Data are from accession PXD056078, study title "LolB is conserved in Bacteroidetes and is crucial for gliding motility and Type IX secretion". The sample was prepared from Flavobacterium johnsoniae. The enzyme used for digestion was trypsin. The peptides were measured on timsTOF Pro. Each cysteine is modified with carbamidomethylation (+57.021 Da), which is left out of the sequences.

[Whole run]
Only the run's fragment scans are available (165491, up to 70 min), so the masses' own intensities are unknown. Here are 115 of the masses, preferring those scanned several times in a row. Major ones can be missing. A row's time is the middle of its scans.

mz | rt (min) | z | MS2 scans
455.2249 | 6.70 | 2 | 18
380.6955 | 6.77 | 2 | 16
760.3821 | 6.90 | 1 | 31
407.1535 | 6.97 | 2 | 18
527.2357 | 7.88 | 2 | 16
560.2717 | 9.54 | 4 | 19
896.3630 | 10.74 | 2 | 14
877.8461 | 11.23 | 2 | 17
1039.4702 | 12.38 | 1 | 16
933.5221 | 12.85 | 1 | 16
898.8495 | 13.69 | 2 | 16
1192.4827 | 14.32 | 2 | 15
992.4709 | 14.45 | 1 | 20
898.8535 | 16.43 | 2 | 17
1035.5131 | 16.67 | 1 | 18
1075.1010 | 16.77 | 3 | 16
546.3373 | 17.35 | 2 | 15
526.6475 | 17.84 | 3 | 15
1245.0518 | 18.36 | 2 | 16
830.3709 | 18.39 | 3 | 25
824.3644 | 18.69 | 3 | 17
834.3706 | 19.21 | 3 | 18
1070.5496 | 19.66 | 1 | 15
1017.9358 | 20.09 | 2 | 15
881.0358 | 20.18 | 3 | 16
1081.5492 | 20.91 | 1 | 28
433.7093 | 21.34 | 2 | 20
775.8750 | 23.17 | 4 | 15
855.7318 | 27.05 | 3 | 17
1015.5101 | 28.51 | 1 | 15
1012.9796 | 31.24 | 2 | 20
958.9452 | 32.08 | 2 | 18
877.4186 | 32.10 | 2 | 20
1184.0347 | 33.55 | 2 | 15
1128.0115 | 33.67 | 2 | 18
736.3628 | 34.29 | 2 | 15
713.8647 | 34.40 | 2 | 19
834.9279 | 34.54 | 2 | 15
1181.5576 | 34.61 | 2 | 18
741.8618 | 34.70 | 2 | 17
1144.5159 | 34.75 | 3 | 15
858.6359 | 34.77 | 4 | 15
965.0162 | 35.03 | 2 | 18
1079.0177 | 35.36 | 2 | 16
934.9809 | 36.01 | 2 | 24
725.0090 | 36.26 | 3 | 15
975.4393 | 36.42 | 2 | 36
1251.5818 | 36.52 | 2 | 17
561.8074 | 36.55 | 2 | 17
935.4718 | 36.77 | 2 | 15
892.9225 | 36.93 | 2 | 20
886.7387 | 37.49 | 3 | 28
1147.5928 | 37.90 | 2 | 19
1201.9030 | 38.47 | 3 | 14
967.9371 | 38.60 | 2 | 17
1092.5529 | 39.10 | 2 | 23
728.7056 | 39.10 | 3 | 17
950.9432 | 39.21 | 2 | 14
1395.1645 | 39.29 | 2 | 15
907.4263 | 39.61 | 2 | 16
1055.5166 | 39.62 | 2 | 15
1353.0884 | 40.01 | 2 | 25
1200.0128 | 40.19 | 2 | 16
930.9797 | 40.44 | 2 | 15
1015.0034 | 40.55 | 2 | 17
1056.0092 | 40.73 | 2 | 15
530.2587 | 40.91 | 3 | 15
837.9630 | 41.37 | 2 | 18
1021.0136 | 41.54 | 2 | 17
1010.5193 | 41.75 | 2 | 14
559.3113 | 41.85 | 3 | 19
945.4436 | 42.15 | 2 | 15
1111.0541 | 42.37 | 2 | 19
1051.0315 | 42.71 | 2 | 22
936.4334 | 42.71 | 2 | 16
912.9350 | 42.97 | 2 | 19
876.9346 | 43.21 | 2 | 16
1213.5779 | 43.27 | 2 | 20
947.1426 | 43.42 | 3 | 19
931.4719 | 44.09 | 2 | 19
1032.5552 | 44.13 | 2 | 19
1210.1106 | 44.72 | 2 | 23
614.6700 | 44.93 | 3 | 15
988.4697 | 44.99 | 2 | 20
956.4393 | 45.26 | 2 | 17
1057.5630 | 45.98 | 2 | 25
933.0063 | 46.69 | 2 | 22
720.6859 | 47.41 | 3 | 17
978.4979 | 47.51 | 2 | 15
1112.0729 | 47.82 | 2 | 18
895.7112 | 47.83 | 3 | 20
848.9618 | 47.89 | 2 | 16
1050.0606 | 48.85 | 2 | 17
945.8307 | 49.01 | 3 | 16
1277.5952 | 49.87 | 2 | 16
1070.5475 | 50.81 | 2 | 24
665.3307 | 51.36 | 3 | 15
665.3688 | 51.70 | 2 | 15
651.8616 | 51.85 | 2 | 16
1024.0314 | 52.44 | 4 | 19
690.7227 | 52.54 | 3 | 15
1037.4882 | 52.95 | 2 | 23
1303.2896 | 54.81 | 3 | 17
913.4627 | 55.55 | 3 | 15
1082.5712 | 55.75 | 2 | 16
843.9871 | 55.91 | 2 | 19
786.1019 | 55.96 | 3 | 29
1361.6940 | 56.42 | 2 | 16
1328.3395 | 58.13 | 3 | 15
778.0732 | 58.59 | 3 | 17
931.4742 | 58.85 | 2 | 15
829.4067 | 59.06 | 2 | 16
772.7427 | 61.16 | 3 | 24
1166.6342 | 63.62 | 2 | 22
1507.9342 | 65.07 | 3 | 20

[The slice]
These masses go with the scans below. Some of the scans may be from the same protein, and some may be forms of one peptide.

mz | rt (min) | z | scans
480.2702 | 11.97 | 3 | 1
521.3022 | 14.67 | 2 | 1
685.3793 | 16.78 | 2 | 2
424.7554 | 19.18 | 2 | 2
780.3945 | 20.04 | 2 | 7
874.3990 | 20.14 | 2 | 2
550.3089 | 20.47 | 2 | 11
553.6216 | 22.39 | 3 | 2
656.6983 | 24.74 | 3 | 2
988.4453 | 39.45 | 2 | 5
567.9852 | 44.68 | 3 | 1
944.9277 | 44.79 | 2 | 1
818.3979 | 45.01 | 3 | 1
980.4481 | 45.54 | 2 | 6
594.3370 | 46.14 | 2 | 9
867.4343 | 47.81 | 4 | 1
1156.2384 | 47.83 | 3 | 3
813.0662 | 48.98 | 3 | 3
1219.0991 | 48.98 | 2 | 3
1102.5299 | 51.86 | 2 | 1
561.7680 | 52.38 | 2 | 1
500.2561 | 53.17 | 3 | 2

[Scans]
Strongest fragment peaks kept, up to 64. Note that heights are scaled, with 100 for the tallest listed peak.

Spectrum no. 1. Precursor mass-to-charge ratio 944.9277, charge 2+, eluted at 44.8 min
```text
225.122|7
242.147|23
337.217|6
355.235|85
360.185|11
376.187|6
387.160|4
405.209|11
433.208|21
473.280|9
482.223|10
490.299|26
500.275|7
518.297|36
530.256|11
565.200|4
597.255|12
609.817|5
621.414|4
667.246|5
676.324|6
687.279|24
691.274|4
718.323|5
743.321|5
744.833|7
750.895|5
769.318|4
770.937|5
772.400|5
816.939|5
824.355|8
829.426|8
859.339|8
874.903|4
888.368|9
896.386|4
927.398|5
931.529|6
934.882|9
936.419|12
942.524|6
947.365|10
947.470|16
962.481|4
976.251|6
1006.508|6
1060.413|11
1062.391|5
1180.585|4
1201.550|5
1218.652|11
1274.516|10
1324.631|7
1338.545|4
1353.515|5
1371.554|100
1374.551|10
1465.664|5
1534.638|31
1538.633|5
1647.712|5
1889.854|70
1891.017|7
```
Candidate: LQLYPDVNSMMDGDYK
Est. probability: 99%
Source protein: Dihydrolipoyllysine-residue succinyltransferase component of 2-oxoglutarate dehydrogenase complex (Fjoh_1255, A5FKI1)
Peak identities: 225.122 (b2-NH3+), 242.147 (b2+), 337.217 (b3-H2O+), 355.235 (b3+), 482.223 (y4+), 518.297 (b4+), 597.255 (y5+), 824.355 (y14++), 859.339 (y7+), 888.368 (y15++), 936.419 (precursor-NH3++), 1060.413 (y9+), 1274.516 (y11+), 1371.554 (y12+), 1534.638 (y13+), 1647.712 (y14+)

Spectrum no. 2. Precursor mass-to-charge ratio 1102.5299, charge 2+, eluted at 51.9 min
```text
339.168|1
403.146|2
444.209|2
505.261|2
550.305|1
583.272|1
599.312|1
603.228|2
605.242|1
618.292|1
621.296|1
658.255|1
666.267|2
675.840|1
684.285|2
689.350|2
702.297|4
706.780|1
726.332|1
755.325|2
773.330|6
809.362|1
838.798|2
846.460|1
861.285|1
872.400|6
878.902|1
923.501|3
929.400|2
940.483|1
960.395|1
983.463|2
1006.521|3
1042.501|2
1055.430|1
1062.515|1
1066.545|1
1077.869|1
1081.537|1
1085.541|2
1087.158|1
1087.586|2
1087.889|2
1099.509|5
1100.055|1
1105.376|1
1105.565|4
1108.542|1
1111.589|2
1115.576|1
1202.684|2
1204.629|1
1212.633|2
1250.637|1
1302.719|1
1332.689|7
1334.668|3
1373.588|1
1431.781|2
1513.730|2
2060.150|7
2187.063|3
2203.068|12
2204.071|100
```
Candidate: AEEGDTVAVGAVVCLIDTDAAK
Est. probability: 90%
Source protein: Dihydrolipoyllysine-residue succinyltransferase component of 2-oxoglutarate dehydrogenase complex (Fjoh_1255, A5FKI1)
Peak identities: 505.261 (y5+), 603.228 (b6+), 684.285 (b7-H2O+), 702.297 (b7+), 755.325 (b8-H2O+), 773.330 (b8+), 846.460 (y8+), 872.400 (b9+), 1105.565 (y10+), 1204.629 (y11+), 1332.689 (y13+), 2204.071 (precursor+)

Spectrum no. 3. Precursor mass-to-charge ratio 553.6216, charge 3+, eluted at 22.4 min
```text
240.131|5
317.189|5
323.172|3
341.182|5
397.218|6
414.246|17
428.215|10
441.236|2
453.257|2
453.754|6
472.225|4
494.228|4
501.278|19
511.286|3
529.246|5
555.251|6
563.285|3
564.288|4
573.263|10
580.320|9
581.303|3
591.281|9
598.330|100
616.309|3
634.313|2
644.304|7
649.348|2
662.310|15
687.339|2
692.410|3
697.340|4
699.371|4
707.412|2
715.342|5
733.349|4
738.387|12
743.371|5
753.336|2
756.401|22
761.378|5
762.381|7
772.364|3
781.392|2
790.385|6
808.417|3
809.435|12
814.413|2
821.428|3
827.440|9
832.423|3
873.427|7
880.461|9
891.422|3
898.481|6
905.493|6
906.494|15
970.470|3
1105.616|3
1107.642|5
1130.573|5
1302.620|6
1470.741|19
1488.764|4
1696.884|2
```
Candidate: VAPAATSYAAGTPSPAAR
Est. probability: 99%
Source protein: Dihydrolipoyllysine-residue succinyltransferase component of 2-oxoglutarate dehydrogenase complex (Fjoh_1255, A5FKI1)
Peak identities: 317.189 (y3+), 341.182 (y7-H2O++), 397.218 (y4-NH3+), 414.246 (y4+), 428.215 (int(PAATS)), 441.236 (y10-NH3++), 501.278 (y5+), 511.286 (b6+), 580.320 (b7-H2O+), 581.303 (y6-NH3+), 591.281 (int(PAATSY)), 598.330 (b7+), 616.309 (y13-H2O++), 687.339 (y15-H2O++), 699.371 (y7+), 738.387 (y8-H2O+), 743.371 (b8-H2O+), 756.401 (y8+), 761.378 (b8+), 809.435 (y9-H2O+), 814.413 (b9-H2O+), 827.440 (y9+), 832.423 (b9+), 880.461 (y10-H2O+), 898.481 (y10+), 1130.573 (y12-H2O+), 1302.620 (y14-H2O+), 1470.741 (y16-H2O+), 1488.764 (y16+)

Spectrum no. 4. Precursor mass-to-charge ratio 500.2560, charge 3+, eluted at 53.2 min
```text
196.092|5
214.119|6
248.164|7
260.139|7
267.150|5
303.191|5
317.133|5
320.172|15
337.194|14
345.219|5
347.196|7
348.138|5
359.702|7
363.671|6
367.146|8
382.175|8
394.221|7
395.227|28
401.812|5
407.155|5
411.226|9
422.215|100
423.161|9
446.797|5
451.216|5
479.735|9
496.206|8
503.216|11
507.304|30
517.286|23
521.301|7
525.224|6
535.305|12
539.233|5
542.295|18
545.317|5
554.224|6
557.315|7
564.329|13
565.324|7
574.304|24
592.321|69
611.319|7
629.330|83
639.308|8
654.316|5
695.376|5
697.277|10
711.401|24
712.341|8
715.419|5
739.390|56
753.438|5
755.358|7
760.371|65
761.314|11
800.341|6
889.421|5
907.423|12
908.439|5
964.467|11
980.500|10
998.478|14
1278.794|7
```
Candidate: HGGLGLGFMSFFTK
Est. probability: 99%
Source protein: Dihydrolipoyllysine-residue succinyltransferase component of 2-oxoglutarate dehydrogenase complex (Fjoh_1255, A5FKI1)
Peak identities: 248.164 (y2+), 382.175 (int(SFF)), 394.221 (a5+), 395.227 (y3+), 422.215 (b5+), 507.304 (a6+), 517.286 (b6-H2O+), 535.305 (b6+), 542.295 (y4+), 564.329 (a7+), 574.304 (b7-H2O+), 592.321 (b7+), 611.319 (y5-H2O+), 629.330 (y5+), 739.390 (b8+), 760.371 (y6+), 889.421 (y7-H2O+), 907.423 (y7+), 964.467 (y8+)

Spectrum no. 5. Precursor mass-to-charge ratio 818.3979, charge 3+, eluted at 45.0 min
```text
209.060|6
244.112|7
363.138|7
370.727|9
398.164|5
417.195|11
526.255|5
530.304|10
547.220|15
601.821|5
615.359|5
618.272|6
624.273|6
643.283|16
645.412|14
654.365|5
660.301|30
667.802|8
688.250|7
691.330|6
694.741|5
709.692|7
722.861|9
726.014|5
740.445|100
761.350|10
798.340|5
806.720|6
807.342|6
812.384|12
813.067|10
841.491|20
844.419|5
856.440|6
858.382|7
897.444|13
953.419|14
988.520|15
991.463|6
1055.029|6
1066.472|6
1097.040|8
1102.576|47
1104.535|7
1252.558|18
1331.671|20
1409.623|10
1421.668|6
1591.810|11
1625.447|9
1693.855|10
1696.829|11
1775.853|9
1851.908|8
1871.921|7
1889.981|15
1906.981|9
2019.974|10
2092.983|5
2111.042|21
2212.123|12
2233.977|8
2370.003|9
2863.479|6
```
Candidate: NETAMLTTFNEVNM[Oxidation]TPINQIR
Est. probability: 99%
Source protein: Dihydrolipoyllysine-residue succinyltransferase component of 2-oxoglutarate dehydrogenase complex (Fjoh_1255, A5FKI1)
Peak identities: 370.727 (y6++), 398.164 (b4-H2O+), 530.304 (y4+), 547.220 (b5+), 643.283 (b6-NH3+), 660.301 (b6+), 722.861 (y12++), 740.445 (y6+), 761.350 (b7+), 812.384 (precursor-H2O+++), 841.491 (y7+), 897.444 (y15++), 988.520 (y8+), 991.463 (b9-H2O+), 1055.029 (y18++), 1097.040 (y19-NH3++), 1102.576 (y9+), 1252.558 (b11+), 1591.810 (y13+), 1775.853 (y15-H2O+), 1906.981 (y16+), 2019.974 (y17-H2O+)

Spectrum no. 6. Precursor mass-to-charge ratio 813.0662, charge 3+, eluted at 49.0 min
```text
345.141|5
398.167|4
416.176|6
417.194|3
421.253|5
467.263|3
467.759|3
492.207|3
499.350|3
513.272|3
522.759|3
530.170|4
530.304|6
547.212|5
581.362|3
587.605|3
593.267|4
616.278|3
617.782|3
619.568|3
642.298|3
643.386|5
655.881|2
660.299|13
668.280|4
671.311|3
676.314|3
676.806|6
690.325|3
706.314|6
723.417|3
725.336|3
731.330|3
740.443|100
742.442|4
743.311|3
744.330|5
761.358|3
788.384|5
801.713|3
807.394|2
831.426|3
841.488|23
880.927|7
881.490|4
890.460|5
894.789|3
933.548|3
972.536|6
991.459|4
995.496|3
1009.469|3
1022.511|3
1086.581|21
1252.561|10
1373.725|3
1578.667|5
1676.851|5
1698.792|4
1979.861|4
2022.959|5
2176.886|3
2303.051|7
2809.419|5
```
Against scan 5, this peptide measures about 16.00 Da lighter. Shared peaks include scan 5's b5+, b6+, b7+, b11+, y4+, y6+ and y7+. Shifted by that mass: scan 5's y8+ to 972.536, y9+ to 1086.581.
Candidate: NETAMLTTFNEVNMTPINQIR
Est. probability: 99%
Source protein: Dihydrolipoyllysine-residue succinyltransferase component of 2-oxoglutarate dehydrogenase complex (Fjoh_1255, A5FKI1)
Peak identities: 345.141 (b3+), 398.167 (b4-H2O+), 416.176 (b4+), 421.253 (y7++), 492.207 (int(TFNE)), 513.272 (y4-NH3+), 530.304 (y4+), 547.212 (b5+), 642.298 (b6-H2O+), 643.386 (y5+), 660.299 (b6+), 723.417 (y6-NH3+), 740.443 (y6+), 744.330 (b7-NH3+), 761.358 (b7+), 807.394 (precursor-NH3+++), 841.488 (y7+), 880.927 (y15-NH3++), 972.536 (y8+), 991.459 (b9-H2O+), 1009.469 (b9+), 1086.581 (y9+), 1252.561 (b11+), 1578.667 (b14-H2O+), 1676.851 (y14+)

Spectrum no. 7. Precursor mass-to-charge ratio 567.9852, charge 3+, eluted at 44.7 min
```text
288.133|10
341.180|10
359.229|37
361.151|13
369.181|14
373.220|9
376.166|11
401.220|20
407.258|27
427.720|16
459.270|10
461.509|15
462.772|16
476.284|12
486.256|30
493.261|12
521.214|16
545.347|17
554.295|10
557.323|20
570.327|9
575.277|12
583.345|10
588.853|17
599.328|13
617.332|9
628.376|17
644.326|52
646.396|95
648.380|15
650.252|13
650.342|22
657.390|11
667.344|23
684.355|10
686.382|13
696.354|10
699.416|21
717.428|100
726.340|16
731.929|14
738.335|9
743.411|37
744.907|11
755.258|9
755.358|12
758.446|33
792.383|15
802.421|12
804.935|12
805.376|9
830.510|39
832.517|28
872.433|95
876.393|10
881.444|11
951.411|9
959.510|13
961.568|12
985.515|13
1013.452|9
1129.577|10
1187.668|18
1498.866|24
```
Candidate: GESIKEVEIATWLVK
Est. probability: 99%
Source protein: Dihydrolipoyllysine-residue succinyltransferase component of 2-oxoglutarate dehydrogenase complex (Fjoh_1255, A5FKI1)
Peak identities: 288.133 (int(TW)), 369.181 (b4-H2O+), 401.220 (int(TWL)), 427.720 (b8-H2O++), 486.256 (int(KEVE)), 493.261 (b9++), 545.347 (y4+), 628.376 (y5-H2O+), 644.326 (b6+), 646.396 (y5+), 699.416 (y6-H2O+), 717.428 (y6+), 758.446 (y13++), 830.510 (y7+), 872.433 (b8+), 985.515 (b9+), 1187.668 (y10+), 1498.866 (y13-NH3+)

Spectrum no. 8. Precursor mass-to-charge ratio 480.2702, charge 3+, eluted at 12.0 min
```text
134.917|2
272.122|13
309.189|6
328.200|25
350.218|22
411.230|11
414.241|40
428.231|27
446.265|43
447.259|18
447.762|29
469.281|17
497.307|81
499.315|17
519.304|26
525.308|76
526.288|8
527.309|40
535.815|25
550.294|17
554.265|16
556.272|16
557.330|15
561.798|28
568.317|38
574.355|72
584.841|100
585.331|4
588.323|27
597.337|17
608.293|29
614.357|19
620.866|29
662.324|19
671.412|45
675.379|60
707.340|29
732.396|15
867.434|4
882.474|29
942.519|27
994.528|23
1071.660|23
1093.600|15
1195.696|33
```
Candidate: AEAPKAEAPKAEVK
Est. probability: 99%
Source protein: Dihydrolipoyllysine-residue succinyltransferase component of 2-oxoglutarate dehydrogenase complex (Fjoh_1255, A5FKI1)
Peak identities: 272.122 (b3+), 446.265 (y4+), 525.308 (int(PKAEV)), 527.309 (y10-NH3++), 535.815 (y10++), 550.294 (b6-H2O+), 557.330 (y5-NH3+), 568.317 (b6+), 574.355 (y5+), 671.412 (y6+), 675.379 (y13-H2O++), 942.519 (y9+)

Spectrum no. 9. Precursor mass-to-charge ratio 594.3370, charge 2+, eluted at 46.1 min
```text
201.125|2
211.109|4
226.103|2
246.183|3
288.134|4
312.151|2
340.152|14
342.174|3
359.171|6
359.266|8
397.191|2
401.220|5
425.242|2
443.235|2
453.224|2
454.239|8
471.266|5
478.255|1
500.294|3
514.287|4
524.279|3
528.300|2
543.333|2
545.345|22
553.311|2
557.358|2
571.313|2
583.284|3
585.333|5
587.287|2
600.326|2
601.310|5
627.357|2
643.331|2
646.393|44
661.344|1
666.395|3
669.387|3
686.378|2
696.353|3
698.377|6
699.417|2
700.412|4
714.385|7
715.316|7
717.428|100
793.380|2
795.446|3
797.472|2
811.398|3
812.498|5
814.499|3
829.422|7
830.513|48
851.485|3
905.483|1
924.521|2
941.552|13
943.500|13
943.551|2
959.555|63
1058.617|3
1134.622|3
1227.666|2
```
Relative to scan 7, the neutral mass is about 514.27 Da lighter. Recurring here: that scan's y4+, y5+, y6+ and y7+.
Candidate: EVEIATWLVK
Est. probability: 99%
Source protein: Dihydrolipoyllysine-residue succinyltransferase component of 2-oxoglutarate dehydrogenase complex (Fjoh_1255, A5FKI1)
Peak identities: 201.125 (a2+), 211.109 (b2-H2O+), 246.183 (y2+), 288.134 (int(TW)), 340.152 (b3-H2O+), 359.171 (int(ATW)), 359.266 (y3+), 401.220 (int(TWL)), 545.345 (y4+), 585.333 (precursor-H2O++), 643.331 (b6+), 646.393 (y5+), 699.417 (y6-H2O+), 700.412 (y6-NH3+), 717.428 (y6+), 811.398 (b7-H2O+), 812.498 (y7-H2O+), 830.513 (y7+), 941.552 (y8-H2O+), 959.555 (y8+), 1058.617 (y9+)

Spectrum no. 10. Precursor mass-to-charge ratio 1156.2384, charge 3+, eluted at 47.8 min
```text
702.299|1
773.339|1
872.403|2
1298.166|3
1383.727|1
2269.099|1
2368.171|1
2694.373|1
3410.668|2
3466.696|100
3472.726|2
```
Compared with scan 2, the neutral mass is about 1262.65 Da heavier. Recurring here: scan 2's b7+, b8+ and b9+. Moved by the same mass: scan 2's y10+ to 2368.171 (y25+ here).
Candidate: AEEGDTVAVGAVVCLIDTDAAKPAGSGSAAPAAEAPK
Est. probability: 60%
Source protein: Dihydrolipoyllysine-residue succinyltransferase component of 2-oxoglutarate dehydrogenase complex (Fjoh_1255, A5FKI1), if the peptide is right
Peak identities: 702.299 (b7+), 773.339 (b8+), 872.403 (b9+), 1298.166 (y28++), 2269.099 (y24+), 2368.171 (y25+), 2694.373 (y29+), 3466.696 (precursor+)

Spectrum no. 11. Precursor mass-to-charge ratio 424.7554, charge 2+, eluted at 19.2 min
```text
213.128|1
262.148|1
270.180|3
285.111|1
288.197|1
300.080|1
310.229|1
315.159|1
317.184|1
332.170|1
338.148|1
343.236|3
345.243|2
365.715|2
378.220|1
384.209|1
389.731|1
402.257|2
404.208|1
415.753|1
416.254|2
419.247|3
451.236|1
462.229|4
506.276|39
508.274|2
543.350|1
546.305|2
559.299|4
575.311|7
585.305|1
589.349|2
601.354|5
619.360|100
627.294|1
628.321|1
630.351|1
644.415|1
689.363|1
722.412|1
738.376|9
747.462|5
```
Candidate: TKLSMLR
Est. probability: 98%
Source protein: Dihydrolipoyllysine-residue succinyltransferase component of 2-oxoglutarate dehydrogenase complex (Fjoh_1255, A5FKI1)
Peak identities: 213.128 (b2-NH3+), 343.236 (b3+), 365.715 (y6-NH3++), 415.753 (precursor-H2O++), 419.247 (y3+), 506.276 (y4+), 601.354 (y5-H2O+), 619.360 (y5+), 747.462 (y6+)

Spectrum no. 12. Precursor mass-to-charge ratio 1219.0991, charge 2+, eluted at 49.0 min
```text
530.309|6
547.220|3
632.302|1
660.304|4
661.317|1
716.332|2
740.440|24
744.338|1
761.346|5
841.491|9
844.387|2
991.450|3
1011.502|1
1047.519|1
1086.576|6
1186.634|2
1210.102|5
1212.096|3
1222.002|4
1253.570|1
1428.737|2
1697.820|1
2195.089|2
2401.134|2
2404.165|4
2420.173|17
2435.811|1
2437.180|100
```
The same neutral mass as scan 6, in a different charge state and at about the same time. Shared peaks include that scan's b5+, b6+, b7+, y4+, y6+, y7+ and y9+.
Candidate: NETAMLTTFNEVNMTPINQIR
Est. probability: 90%
Source protein: Dihydrolipoyllysine-residue succinyltransferase component of 2-oxoglutarate dehydrogenase complex (Fjoh_1255, A5FKI1)
Peak identities: 530.309 (y4+), 547.220 (b5+), 660.304 (b6+), 740.440 (y6+), 744.338 (b7-NH3+), 761.346 (b7+), 841.491 (y7+), 844.387 (b8-H2O+), 991.450 (b9-H2O+), 1011.502 (y17++), 1086.576 (y9+), 1210.102 (precursor-H2O++), 1428.737 (y12+), 2437.180 (precursor+)

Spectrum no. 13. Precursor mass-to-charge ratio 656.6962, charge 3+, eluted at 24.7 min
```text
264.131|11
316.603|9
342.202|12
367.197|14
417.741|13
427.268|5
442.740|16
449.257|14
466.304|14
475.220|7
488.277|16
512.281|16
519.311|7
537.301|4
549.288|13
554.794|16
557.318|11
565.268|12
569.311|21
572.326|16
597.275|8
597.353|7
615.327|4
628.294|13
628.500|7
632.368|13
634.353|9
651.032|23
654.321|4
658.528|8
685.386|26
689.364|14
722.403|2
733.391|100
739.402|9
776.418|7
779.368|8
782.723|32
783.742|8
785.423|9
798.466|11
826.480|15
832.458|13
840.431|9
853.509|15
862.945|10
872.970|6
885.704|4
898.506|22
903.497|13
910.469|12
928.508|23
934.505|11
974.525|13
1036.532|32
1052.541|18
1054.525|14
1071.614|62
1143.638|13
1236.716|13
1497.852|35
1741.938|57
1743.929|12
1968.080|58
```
Candidate: ILDEKNIAPAAVTGTGKGGR
Est. probability: 99%
Source protein: Dihydrolipoyllysine-residue succinyltransferase component of 2-oxoglutarate dehydrogenase complex (Fjoh_1255, A5FKI1)
Peak identities: 342.202 (b3+), 367.197 (y8++), 427.268 (int(KNIA)), 449.257 (b8++), 557.318 (y6-H2O+), 615.327 (y7-NH3+), 651.032 (precursor-NH3+++), 685.386 (y15++), 733.391 (y8+), 739.402 (b15-NH3++), 776.418 (b16++), 798.466 (a7+), 826.480 (b7+), 832.458 (y9+), 862.945 (y18-NH3++), 903.497 (y10+), 974.525 (y11+), 1497.852 (y16+), 1741.938 (y18+), 1968.080 (precursor+)

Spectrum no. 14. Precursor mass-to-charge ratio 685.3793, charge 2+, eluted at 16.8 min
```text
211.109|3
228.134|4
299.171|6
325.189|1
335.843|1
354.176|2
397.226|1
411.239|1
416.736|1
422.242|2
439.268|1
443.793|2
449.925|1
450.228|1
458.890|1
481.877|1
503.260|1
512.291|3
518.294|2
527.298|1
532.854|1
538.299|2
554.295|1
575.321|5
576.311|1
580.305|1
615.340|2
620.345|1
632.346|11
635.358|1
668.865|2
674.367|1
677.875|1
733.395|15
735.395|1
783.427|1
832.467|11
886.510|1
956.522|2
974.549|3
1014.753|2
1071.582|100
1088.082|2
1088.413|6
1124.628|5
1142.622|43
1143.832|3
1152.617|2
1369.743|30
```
Candidate: NIAPAAVTGTGKGGR
Est. probability: 99%
Source protein: Dihydrolipoyllysine-residue succinyltransferase component of 2-oxoglutarate dehydrogenase complex (Fjoh_1255, A5FKI1)
Peak identities: 211.109 (b2-NH3+), 228.134 (b2+), 299.171 (b3+), 416.736 (y9++), 450.228 (b5-NH3+), 527.298 (y12-H2O++), 538.299 (b6+), 575.321 (y6+), 620.345 (b7-NH3+), 632.346 (y7+), 733.395 (y8+), 832.467 (y9+), 956.522 (y11-H2O+), 974.549 (y11+), 1071.582 (y12+), 1124.628 (y13-H2O+), 1142.622 (y13+)

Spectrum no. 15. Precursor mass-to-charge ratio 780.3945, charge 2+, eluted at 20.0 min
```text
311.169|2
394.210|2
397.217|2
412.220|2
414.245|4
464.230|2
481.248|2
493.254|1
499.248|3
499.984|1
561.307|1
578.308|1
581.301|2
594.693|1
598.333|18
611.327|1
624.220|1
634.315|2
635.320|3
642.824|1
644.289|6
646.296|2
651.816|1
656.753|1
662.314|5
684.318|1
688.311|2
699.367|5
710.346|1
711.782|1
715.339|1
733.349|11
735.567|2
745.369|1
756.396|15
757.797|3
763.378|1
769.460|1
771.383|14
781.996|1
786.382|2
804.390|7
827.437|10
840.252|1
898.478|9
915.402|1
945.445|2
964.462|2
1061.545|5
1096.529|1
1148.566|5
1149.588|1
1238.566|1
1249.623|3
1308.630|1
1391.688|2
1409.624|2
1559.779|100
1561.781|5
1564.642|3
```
Against scan 3, this peptide measures about 99.07 Da lighter. Shared peaks include scan 3's y4+, y7+, y8+, y9+ and y10+. Moved by the same mass: that scan's b6+ to 412.220 (b5+ here), b8+ to 662.314 (b7+ here), b9+ to 733.349 (b8+ here).
Candidate: APAATSYAAGTPSPAAR
Est. probability: 99%
Source protein: Dihydrolipoyllysine-residue succinyltransferase component of 2-oxoglutarate dehydrogenase complex (Fjoh_1255, A5FKI1)
Peak identities: 311.169 (b4+), 394.210 (b5-H2O+), 397.217 (y4-NH3+), 412.220 (b5+), 414.245 (y4+), 481.248 (b6-H2O+), 499.248 (b6+), 581.301 (y6-NH3+), 598.333 (y6+), 634.315 (a7+), 651.816 (y14-H2O++), 662.314 (b7+), 699.367 (y7+), 715.339 (b8-H2O+), 733.349 (b8+), 756.396 (y8+), 771.383 (precursor-H2O++), 786.382 (b9-H2O+), 804.390 (b9+), 827.437 (y9+), 898.478 (y10+), 1061.545 (y11+), 1148.566 (y12+), 1249.623 (y13+), 1391.688 (y15+), 1559.779 (precursor+)

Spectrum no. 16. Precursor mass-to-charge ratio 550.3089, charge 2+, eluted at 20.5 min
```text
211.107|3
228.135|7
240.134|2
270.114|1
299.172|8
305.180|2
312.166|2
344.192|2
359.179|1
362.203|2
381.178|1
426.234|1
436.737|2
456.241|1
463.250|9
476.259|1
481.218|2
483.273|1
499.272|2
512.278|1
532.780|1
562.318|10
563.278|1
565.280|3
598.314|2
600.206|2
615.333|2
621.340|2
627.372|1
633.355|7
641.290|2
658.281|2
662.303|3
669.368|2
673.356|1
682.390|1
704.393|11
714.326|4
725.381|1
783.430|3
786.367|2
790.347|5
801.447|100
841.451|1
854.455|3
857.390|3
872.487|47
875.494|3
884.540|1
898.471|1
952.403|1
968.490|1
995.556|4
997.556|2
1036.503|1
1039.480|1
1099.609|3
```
Compared with scan 14, the neutral mass is about 270.14 Da lighter. Shared peaks include that scan's b2+ and b3+. Moved by the same mass: that scan's y6+ to 305.180 (y3+ here), y7+ to 362.203 (y4+ here), y8+ to 463.250 (y5+ here), y9+ to 562.318 (y6+ here), y11+ to 704.393 (y8+ here).
Candidate: NIAPAAVTGTGK
Est. probability: 99%
Source protein: Dihydrolipoyllysine-residue succinyltransferase component of 2-oxoglutarate dehydrogenase complex (Fjoh_1255, A5FKI1)
Peak identities: 211.107 (b2-NH3+), 228.135 (b2+), 240.134 (int(APA)), 299.172 (b3+), 305.180 (y3+), 344.192 (y4-H2O+), 362.203 (y4+), 463.250 (y5+), 562.318 (y6+), 633.355 (y7+), 704.393 (y8+), 783.430 (y9-H2O+), 801.447 (y9+), 872.487 (y10+), 1099.609 (precursor+)

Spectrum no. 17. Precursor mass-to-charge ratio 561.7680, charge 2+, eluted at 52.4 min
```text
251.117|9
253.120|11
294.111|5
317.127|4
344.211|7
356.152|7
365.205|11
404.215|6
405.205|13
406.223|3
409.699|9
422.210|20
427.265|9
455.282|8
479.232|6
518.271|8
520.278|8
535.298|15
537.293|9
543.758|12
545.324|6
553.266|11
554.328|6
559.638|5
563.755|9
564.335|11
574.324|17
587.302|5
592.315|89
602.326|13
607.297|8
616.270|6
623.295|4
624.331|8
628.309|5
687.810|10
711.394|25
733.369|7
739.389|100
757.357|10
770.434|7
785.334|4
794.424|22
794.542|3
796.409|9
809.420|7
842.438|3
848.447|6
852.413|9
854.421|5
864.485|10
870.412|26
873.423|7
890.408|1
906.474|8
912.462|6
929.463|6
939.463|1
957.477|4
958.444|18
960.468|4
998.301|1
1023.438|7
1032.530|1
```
Compared with scan 4, this peptide measures about 376.22 Da lighter. Shared peaks include scan 4's b5+, b6+, b7+ and b8+.
Candidate: HGGLGLGFMSF
Est. probability: 90%
Source protein: Dihydrolipoyllysine-residue succinyltransferase component of 2-oxoglutarate dehydrogenase complex (Fjoh_1255, A5FKI1)
Peak identities: 253.120 (y2+), 422.210 (b5+), 479.232 (b10++), 535.298 (b6+), 553.266 (precursor-NH3++), 592.315 (b7+), 711.394 (a8+), 739.389 (b8+), 852.413 (b9-H2O+), 870.412 (b9+), 929.463 (a10+), 939.463 (b10-H2O+), 957.477 (b10+)

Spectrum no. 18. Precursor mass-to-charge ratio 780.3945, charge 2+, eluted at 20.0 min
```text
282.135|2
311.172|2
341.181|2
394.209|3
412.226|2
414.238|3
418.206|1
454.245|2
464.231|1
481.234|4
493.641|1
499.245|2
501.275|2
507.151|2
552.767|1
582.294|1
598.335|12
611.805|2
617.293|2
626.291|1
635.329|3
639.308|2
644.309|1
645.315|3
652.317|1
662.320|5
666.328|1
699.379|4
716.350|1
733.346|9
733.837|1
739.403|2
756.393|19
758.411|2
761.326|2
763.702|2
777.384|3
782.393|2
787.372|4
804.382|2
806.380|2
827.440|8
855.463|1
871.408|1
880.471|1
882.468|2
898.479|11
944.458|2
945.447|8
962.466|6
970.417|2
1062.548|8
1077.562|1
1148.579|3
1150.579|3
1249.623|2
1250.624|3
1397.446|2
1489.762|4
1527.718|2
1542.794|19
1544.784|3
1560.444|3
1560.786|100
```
Same precursor as scan 15 and at about the same time. The peaks in common include scan 15's y4+, y6+, y7+, y8+, y9+, y10+, y12+ and y13+.
Candidate: APAATSYAAGTPSPAAR
Est. probability: 99%
Source protein: Dihydrolipoyllysine-residue succinyltransferase component of 2-oxoglutarate dehydrogenase complex (Fjoh_1255, A5FKI1)
Peak identities: 311.172 (b4+), 341.181 (int(PAAT)), 394.209 (b5-H2O+), 412.226 (b5+), 414.238 (y4+), 481.234 (b6-H2O+), 499.245 (b6+), 501.275 (y5+), 598.335 (y6+), 644.309 (b7-H2O+), 652.317 (y14-NH3++), 662.320 (b7+), 699.379 (y7+), 733.346 (b8+), 756.393 (y8+), 804.382 (b9+), 827.440 (y9+), 880.471 (y10-H2O+), 898.479 (y10+), 944.458 (b11-H2O+), 962.466 (b11+), 1148.579 (y12+), 1249.623 (y13+), 1250.624 (y13+ isotope)

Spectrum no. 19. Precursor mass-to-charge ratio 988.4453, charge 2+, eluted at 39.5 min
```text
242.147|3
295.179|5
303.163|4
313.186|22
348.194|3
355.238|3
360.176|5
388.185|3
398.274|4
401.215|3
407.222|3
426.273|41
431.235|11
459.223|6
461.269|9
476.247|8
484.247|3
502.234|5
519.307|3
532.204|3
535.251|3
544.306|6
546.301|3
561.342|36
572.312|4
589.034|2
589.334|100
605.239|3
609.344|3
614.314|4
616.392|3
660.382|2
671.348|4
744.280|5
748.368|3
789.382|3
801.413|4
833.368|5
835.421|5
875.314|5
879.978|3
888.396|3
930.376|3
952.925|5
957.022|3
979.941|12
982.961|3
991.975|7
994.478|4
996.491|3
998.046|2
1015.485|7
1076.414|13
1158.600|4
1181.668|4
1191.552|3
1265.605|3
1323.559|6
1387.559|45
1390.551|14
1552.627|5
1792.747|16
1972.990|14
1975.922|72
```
Candidate: ALQLYPDVNSMM[Oxidation]DGDYK
Est. probability: 95%
Source protein: Dihydrolipoyllysine-residue succinyltransferase component of 2-oxoglutarate dehydrogenase complex (Fjoh_1255, A5FKI1)
Peak identities: 295.179 (b3-H2O+), 313.186 (b3+), 398.274 (a4+), 426.273 (b4+), 561.342 (a5+), 572.312 (b5-NH3+), 589.334 (b5+), 744.280 (y6+), 801.413 (b7+), 875.314 (y7+), 952.925 (y16++), 979.941 (precursor-NH3++), 1076.414 (y9+), 1323.559 (y12-CH4SO+), 1387.559 (y12+)

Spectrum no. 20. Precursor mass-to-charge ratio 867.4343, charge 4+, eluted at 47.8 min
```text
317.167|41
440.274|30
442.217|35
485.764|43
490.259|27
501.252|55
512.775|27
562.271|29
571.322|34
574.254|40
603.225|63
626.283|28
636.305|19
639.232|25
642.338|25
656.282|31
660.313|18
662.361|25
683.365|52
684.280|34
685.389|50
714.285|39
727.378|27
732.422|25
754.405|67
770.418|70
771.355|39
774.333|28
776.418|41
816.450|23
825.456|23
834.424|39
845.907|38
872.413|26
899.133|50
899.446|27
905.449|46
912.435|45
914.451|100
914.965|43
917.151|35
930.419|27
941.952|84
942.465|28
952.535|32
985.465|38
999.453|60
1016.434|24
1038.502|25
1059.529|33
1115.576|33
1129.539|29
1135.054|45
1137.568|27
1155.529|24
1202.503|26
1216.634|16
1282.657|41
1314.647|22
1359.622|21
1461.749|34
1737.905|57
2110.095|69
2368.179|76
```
Compared with scan 2, the neutral mass is about 1262.66 Da heavier. The peaks in common include scan 2's b6+ and b9+. Moved by the same mass: scan 2's y10+ to 2368.179 (y25+ here).
Candidate: AEEGDTVAVGAVVCLIDTDAAKPAGSGSAAPAAEAPK
Est. probability: 90%
Source protein: Dihydrolipoyllysine-residue succinyltransferase component of 2-oxoglutarate dehydrogenase complex (Fjoh_1255, A5FKI1)
Peak identities: 603.225 (b6+), 683.365 (y7+), 684.280 (b7-H2O+), 754.405 (y8+), 776.418 (y18++), 825.456 (y9+), 872.413 (b9+), 941.952 (y21++), 1038.502 (y12-H2O+), 1135.054 (y24++), 2368.179 (y25+)

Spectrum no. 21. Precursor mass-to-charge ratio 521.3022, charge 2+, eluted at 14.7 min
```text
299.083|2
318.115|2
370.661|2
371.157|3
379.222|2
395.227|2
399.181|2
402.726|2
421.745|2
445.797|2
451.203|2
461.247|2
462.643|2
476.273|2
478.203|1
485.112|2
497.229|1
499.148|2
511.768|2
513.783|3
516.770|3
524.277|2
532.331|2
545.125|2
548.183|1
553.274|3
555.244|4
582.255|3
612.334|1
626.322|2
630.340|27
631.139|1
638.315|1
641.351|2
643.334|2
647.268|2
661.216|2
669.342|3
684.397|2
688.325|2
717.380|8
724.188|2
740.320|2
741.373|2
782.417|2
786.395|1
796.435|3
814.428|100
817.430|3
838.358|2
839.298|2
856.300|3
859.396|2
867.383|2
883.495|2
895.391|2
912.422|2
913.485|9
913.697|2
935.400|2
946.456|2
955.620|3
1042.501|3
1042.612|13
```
Candidate: KVPSPGESIK
Est. probability: 99%
Source protein: Dihydrolipoyllysine-residue succinyltransferase component of 2-oxoglutarate dehydrogenase complex (Fjoh_1255, A5FKI1)
Peak identities: 371.157 (int(SPGE)), 395.227 (b4-NH3+), 476.273 (y4+), 555.244 (int(PSPGES)), 612.334 (y6-H2O+), 630.340 (y6+), 717.380 (y7+), 782.417 (b8+), 796.435 (y8-H2O+), 814.428 (y8+), 913.485 (y9+)

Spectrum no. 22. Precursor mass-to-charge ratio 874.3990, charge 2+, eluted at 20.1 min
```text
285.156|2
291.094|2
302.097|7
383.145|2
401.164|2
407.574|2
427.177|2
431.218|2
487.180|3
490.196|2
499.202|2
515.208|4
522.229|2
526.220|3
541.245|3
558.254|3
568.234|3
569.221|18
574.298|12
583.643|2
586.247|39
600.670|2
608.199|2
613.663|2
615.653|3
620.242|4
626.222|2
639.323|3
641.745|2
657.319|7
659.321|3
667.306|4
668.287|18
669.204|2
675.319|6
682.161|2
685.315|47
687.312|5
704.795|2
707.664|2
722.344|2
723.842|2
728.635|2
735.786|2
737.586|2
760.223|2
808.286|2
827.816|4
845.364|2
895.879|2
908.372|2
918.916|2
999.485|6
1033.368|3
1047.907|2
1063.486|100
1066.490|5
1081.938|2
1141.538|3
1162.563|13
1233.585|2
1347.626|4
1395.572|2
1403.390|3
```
Candidate: DDAVNAVPSM[Oxidation]GTPTGGSR
Est. probability: 90%
Source protein: Dihydrolipoyllysine-residue succinyltransferase component of 2-oxoglutarate dehydrogenase complex (Fjoh_1255, A5FKI1)
Peak identities: 285.156 (int(AVN)), 302.097 (b3+), 401.164 (b4+), 490.196 (int(PSM[Oxidation]GT)), 515.208 (b5+), 558.254 (a6+), 568.234 (b6-H2O+), 569.221 (b6-NH3+), 574.298 (y6+), 586.247 (b6+), 657.319 (y7-H2O+), 667.306 (b7-H2O+), 668.287 (b7-NH3+), 685.315 (b7+), 723.842 (y15++), 999.485 (y11-CH4SO+), 1063.486 (y11+), 1162.563 (y12+), 1233.585 (y13+), 1347.626 (y14+)

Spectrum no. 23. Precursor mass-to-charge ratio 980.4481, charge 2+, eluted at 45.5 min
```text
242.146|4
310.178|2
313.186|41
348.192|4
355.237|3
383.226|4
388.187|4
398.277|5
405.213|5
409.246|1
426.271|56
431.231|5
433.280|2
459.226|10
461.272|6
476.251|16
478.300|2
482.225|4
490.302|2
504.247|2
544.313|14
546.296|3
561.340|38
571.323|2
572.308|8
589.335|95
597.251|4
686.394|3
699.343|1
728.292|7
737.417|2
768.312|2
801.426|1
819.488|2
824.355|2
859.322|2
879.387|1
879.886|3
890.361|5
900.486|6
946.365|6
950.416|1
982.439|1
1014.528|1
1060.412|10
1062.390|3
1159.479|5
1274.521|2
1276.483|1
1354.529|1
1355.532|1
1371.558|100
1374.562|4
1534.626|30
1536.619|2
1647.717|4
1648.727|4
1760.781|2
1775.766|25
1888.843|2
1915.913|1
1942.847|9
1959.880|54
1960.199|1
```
Compared with scan 19, this peptide measures about 15.99 Da lighter. Shared peaks include that scan's b3+, b4+, b5+ and b7+. Moved by the same mass: scan 19's y6+ to 728.292, y7+ to 859.322, y9+ to 1060.412, y12+ to 1371.558.
Candidate: ALQLYPDVNSMMDGDYK
Est. probability: 99%
Source protein: Dihydrolipoyllysine-residue succinyltransferase component of 2-oxoglutarate dehydrogenase complex (Fjoh_1255, A5FKI1)
Peak identities: 310.178 (y2+), 313.186 (b3+), 355.237 (int(LQL)), 398.277 (a4+), 405.213 (int(QLY)), 409.246 (b4-NH3+), 426.271 (b4+), 482.225 (y4+), 561.340 (a5+), 571.323 (b5-H2O+), 572.308 (b5-NH3+), 589.335 (b5+), 597.251 (y5+), 686.394 (b6+), 728.292 (y6+), 801.426 (b7+), 824.355 (y14++), 859.322 (y7+), 879.387 (y15-H2O++), 879.886 (y15-NH3++), 900.486 (b8+), 946.365 (y8+), 1014.528 (b9+), 1060.412 (y9+), 1159.479 (y10+), 1274.521 (y11+), 1354.529 (y12-NH3+), 1355.532 (y12-NH3+ isotope), 1371.558 (y12+), 1534.626 (y13+), 1647.717 (y14+), 1648.727 (y14+ isotope), 1775.766 (y15+), 1888.843 (y16+), 1959.880 (precursor+)

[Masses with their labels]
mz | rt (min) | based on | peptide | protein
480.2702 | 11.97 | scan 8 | AEAPKAEAPKAEVK | Dihydrolipoyllysine-residue succinyltransferase component of 2-oxoglutarate dehydrogenase complex (A5FKI1)
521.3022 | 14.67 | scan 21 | KVPSPGESIK | Dihydrolipoyllysine-residue succinyltransferase component of 2-oxoglutarate dehydrogenase complex (A5FKI1)
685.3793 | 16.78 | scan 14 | NIAPAAVTGTGKGGR | Dihydrolipoyllysine-residue succinyltransferase component of 2-oxoglutarate dehydrogenase complex (A5FKI1)
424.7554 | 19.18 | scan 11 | TKLSMLR | Dihydrolipoyllysine-residue succinyltransferase component of 2-oxoglutarate dehydrogenase complex (A5FKI1)
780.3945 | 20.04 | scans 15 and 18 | APAATSYAAGTPSPAAR | Dihydrolipoyllysine-residue succinyltransferase component of 2-oxoglutarate dehydrogenase complex (A5FKI1)
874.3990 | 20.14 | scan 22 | DDAVNAVPSM[Oxidation]GTPTGGSR | Dihydrolipoyllysine-residue succinyltransferase component of 2-oxoglutarate dehydrogenase complex (A5FKI1)
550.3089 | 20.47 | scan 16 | NIAPAAVTGTGK | Dihydrolipoyllysine-residue succinyltransferase component of 2-oxoglutarate dehydrogenase complex (A5FKI1)
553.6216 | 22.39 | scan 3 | VAPAATSYAAGTPSPAAR | Dihydrolipoyllysine-residue succinyltransferase component of 2-oxoglutarate dehydrogenase complex (A5FKI1)
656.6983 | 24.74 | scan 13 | ILDEKNIAPAAVTGTGKGGR | Dihydrolipoyllysine-residue succinyltransferase component of 2-oxoglutarate dehydrogenase complex (A5FKI1)
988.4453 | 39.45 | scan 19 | ALQLYPDVNSMM[Oxidation]DGDYK | Dihydrolipoyllysine-residue succinyltransferase component of 2-oxoglutarate dehydrogenase complex (A5FKI1)
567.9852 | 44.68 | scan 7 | GESIKEVEIATWLVK | Dihydrolipoyllysine-residue succinyltransferase component of 2-oxoglutarate dehydrogenase complex (A5FKI1)
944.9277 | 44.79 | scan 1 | LQLYPDVNSMMDGDYK | Dihydrolipoyllysine-residue succinyltransferase component of 2-oxoglutarate dehydrogenase complex (A5FKI1)
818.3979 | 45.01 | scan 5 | NETAMLTTFNEVNM[Oxidation]TPINQIR | Dihydrolipoyllysine-residue succinyltransferase component of 2-oxoglutarate dehydrogenase complex (A5FKI1)
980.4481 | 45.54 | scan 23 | ALQLYPDVNSMMDGDYK | Dihydrolipoyllysine-residue succinyltransferase component of 2-oxoglutarate dehydrogenase complex (A5FKI1)
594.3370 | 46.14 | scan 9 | EVEIATWLVK | Dihydrolipoyllysine-residue succinyltransferase component of 2-oxoglutarate dehydrogenase complex (A5FKI1)
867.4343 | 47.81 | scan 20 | AEEGDTVAVGAVVCLIDTDAAKPAGSGSAAPAAEAPK | Dihydrolipoyllysine-residue succinyltransferase component of 2-oxoglutarate dehydrogenase complex (A5FKI1)
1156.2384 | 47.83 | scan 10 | AEEGDTVAVGAVVCLIDTDAAKPAGSGSAAPAAEAPK (uncertain) | Dihydrolipoyllysine-residue succinyltransferase component of 2-oxoglutarate dehydrogenase complex (A5FKI1), if the peptide is right
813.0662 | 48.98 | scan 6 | NETAMLTTFNEVNMTPINQIR | Dihydrolipoyllysine-residue succinyltransferase component of 2-oxoglutarate dehydrogenase complex (A5FKI1)
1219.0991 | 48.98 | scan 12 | NETAMLTTFNEVNMTPINQIR | Dihydrolipoyllysine-residue succinyltransferase component of 2-oxoglutarate dehydrogenase complex (A5FKI1)
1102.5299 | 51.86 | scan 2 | AEEGDTVAVGAVVCLIDTDAAK | Dihydrolipoyllysine-residue succinyltransferase component of 2-oxoglutarate dehydrogenase complex (A5FKI1)
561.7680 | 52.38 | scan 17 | HGGLGLGFMSF | Dihydrolipoyllysine-residue succinyltransferase component of 2-oxoglutarate dehydrogenase complex (A5FKI1)
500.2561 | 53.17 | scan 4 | HGGLGLGFMSFFTK | Dihydrolipoyllysine-residue succinyltransferase component of 2-oxoglutarate dehydrogenase complex (A5FKI1)

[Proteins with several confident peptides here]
- Scans 1, 2, 3, 4, 5, 6, 7, 8, 9, 11, 12, 13, 14, 15, 16, 17, 18, 19, 20, 21, 22 and 23: 18 peptides of Dihydrolipoyllysine-residue succinyltransferase component of 2-oxoglutarate dehydrogenase complex (Fjoh_1255, A5FKI1). These scans cover residues 6-25, 60-110, 116-133, 135-154, 158-175, 180-186, 198-218, 229-242 and 247-263 of its 415 residues. Scan 10 may belong here too.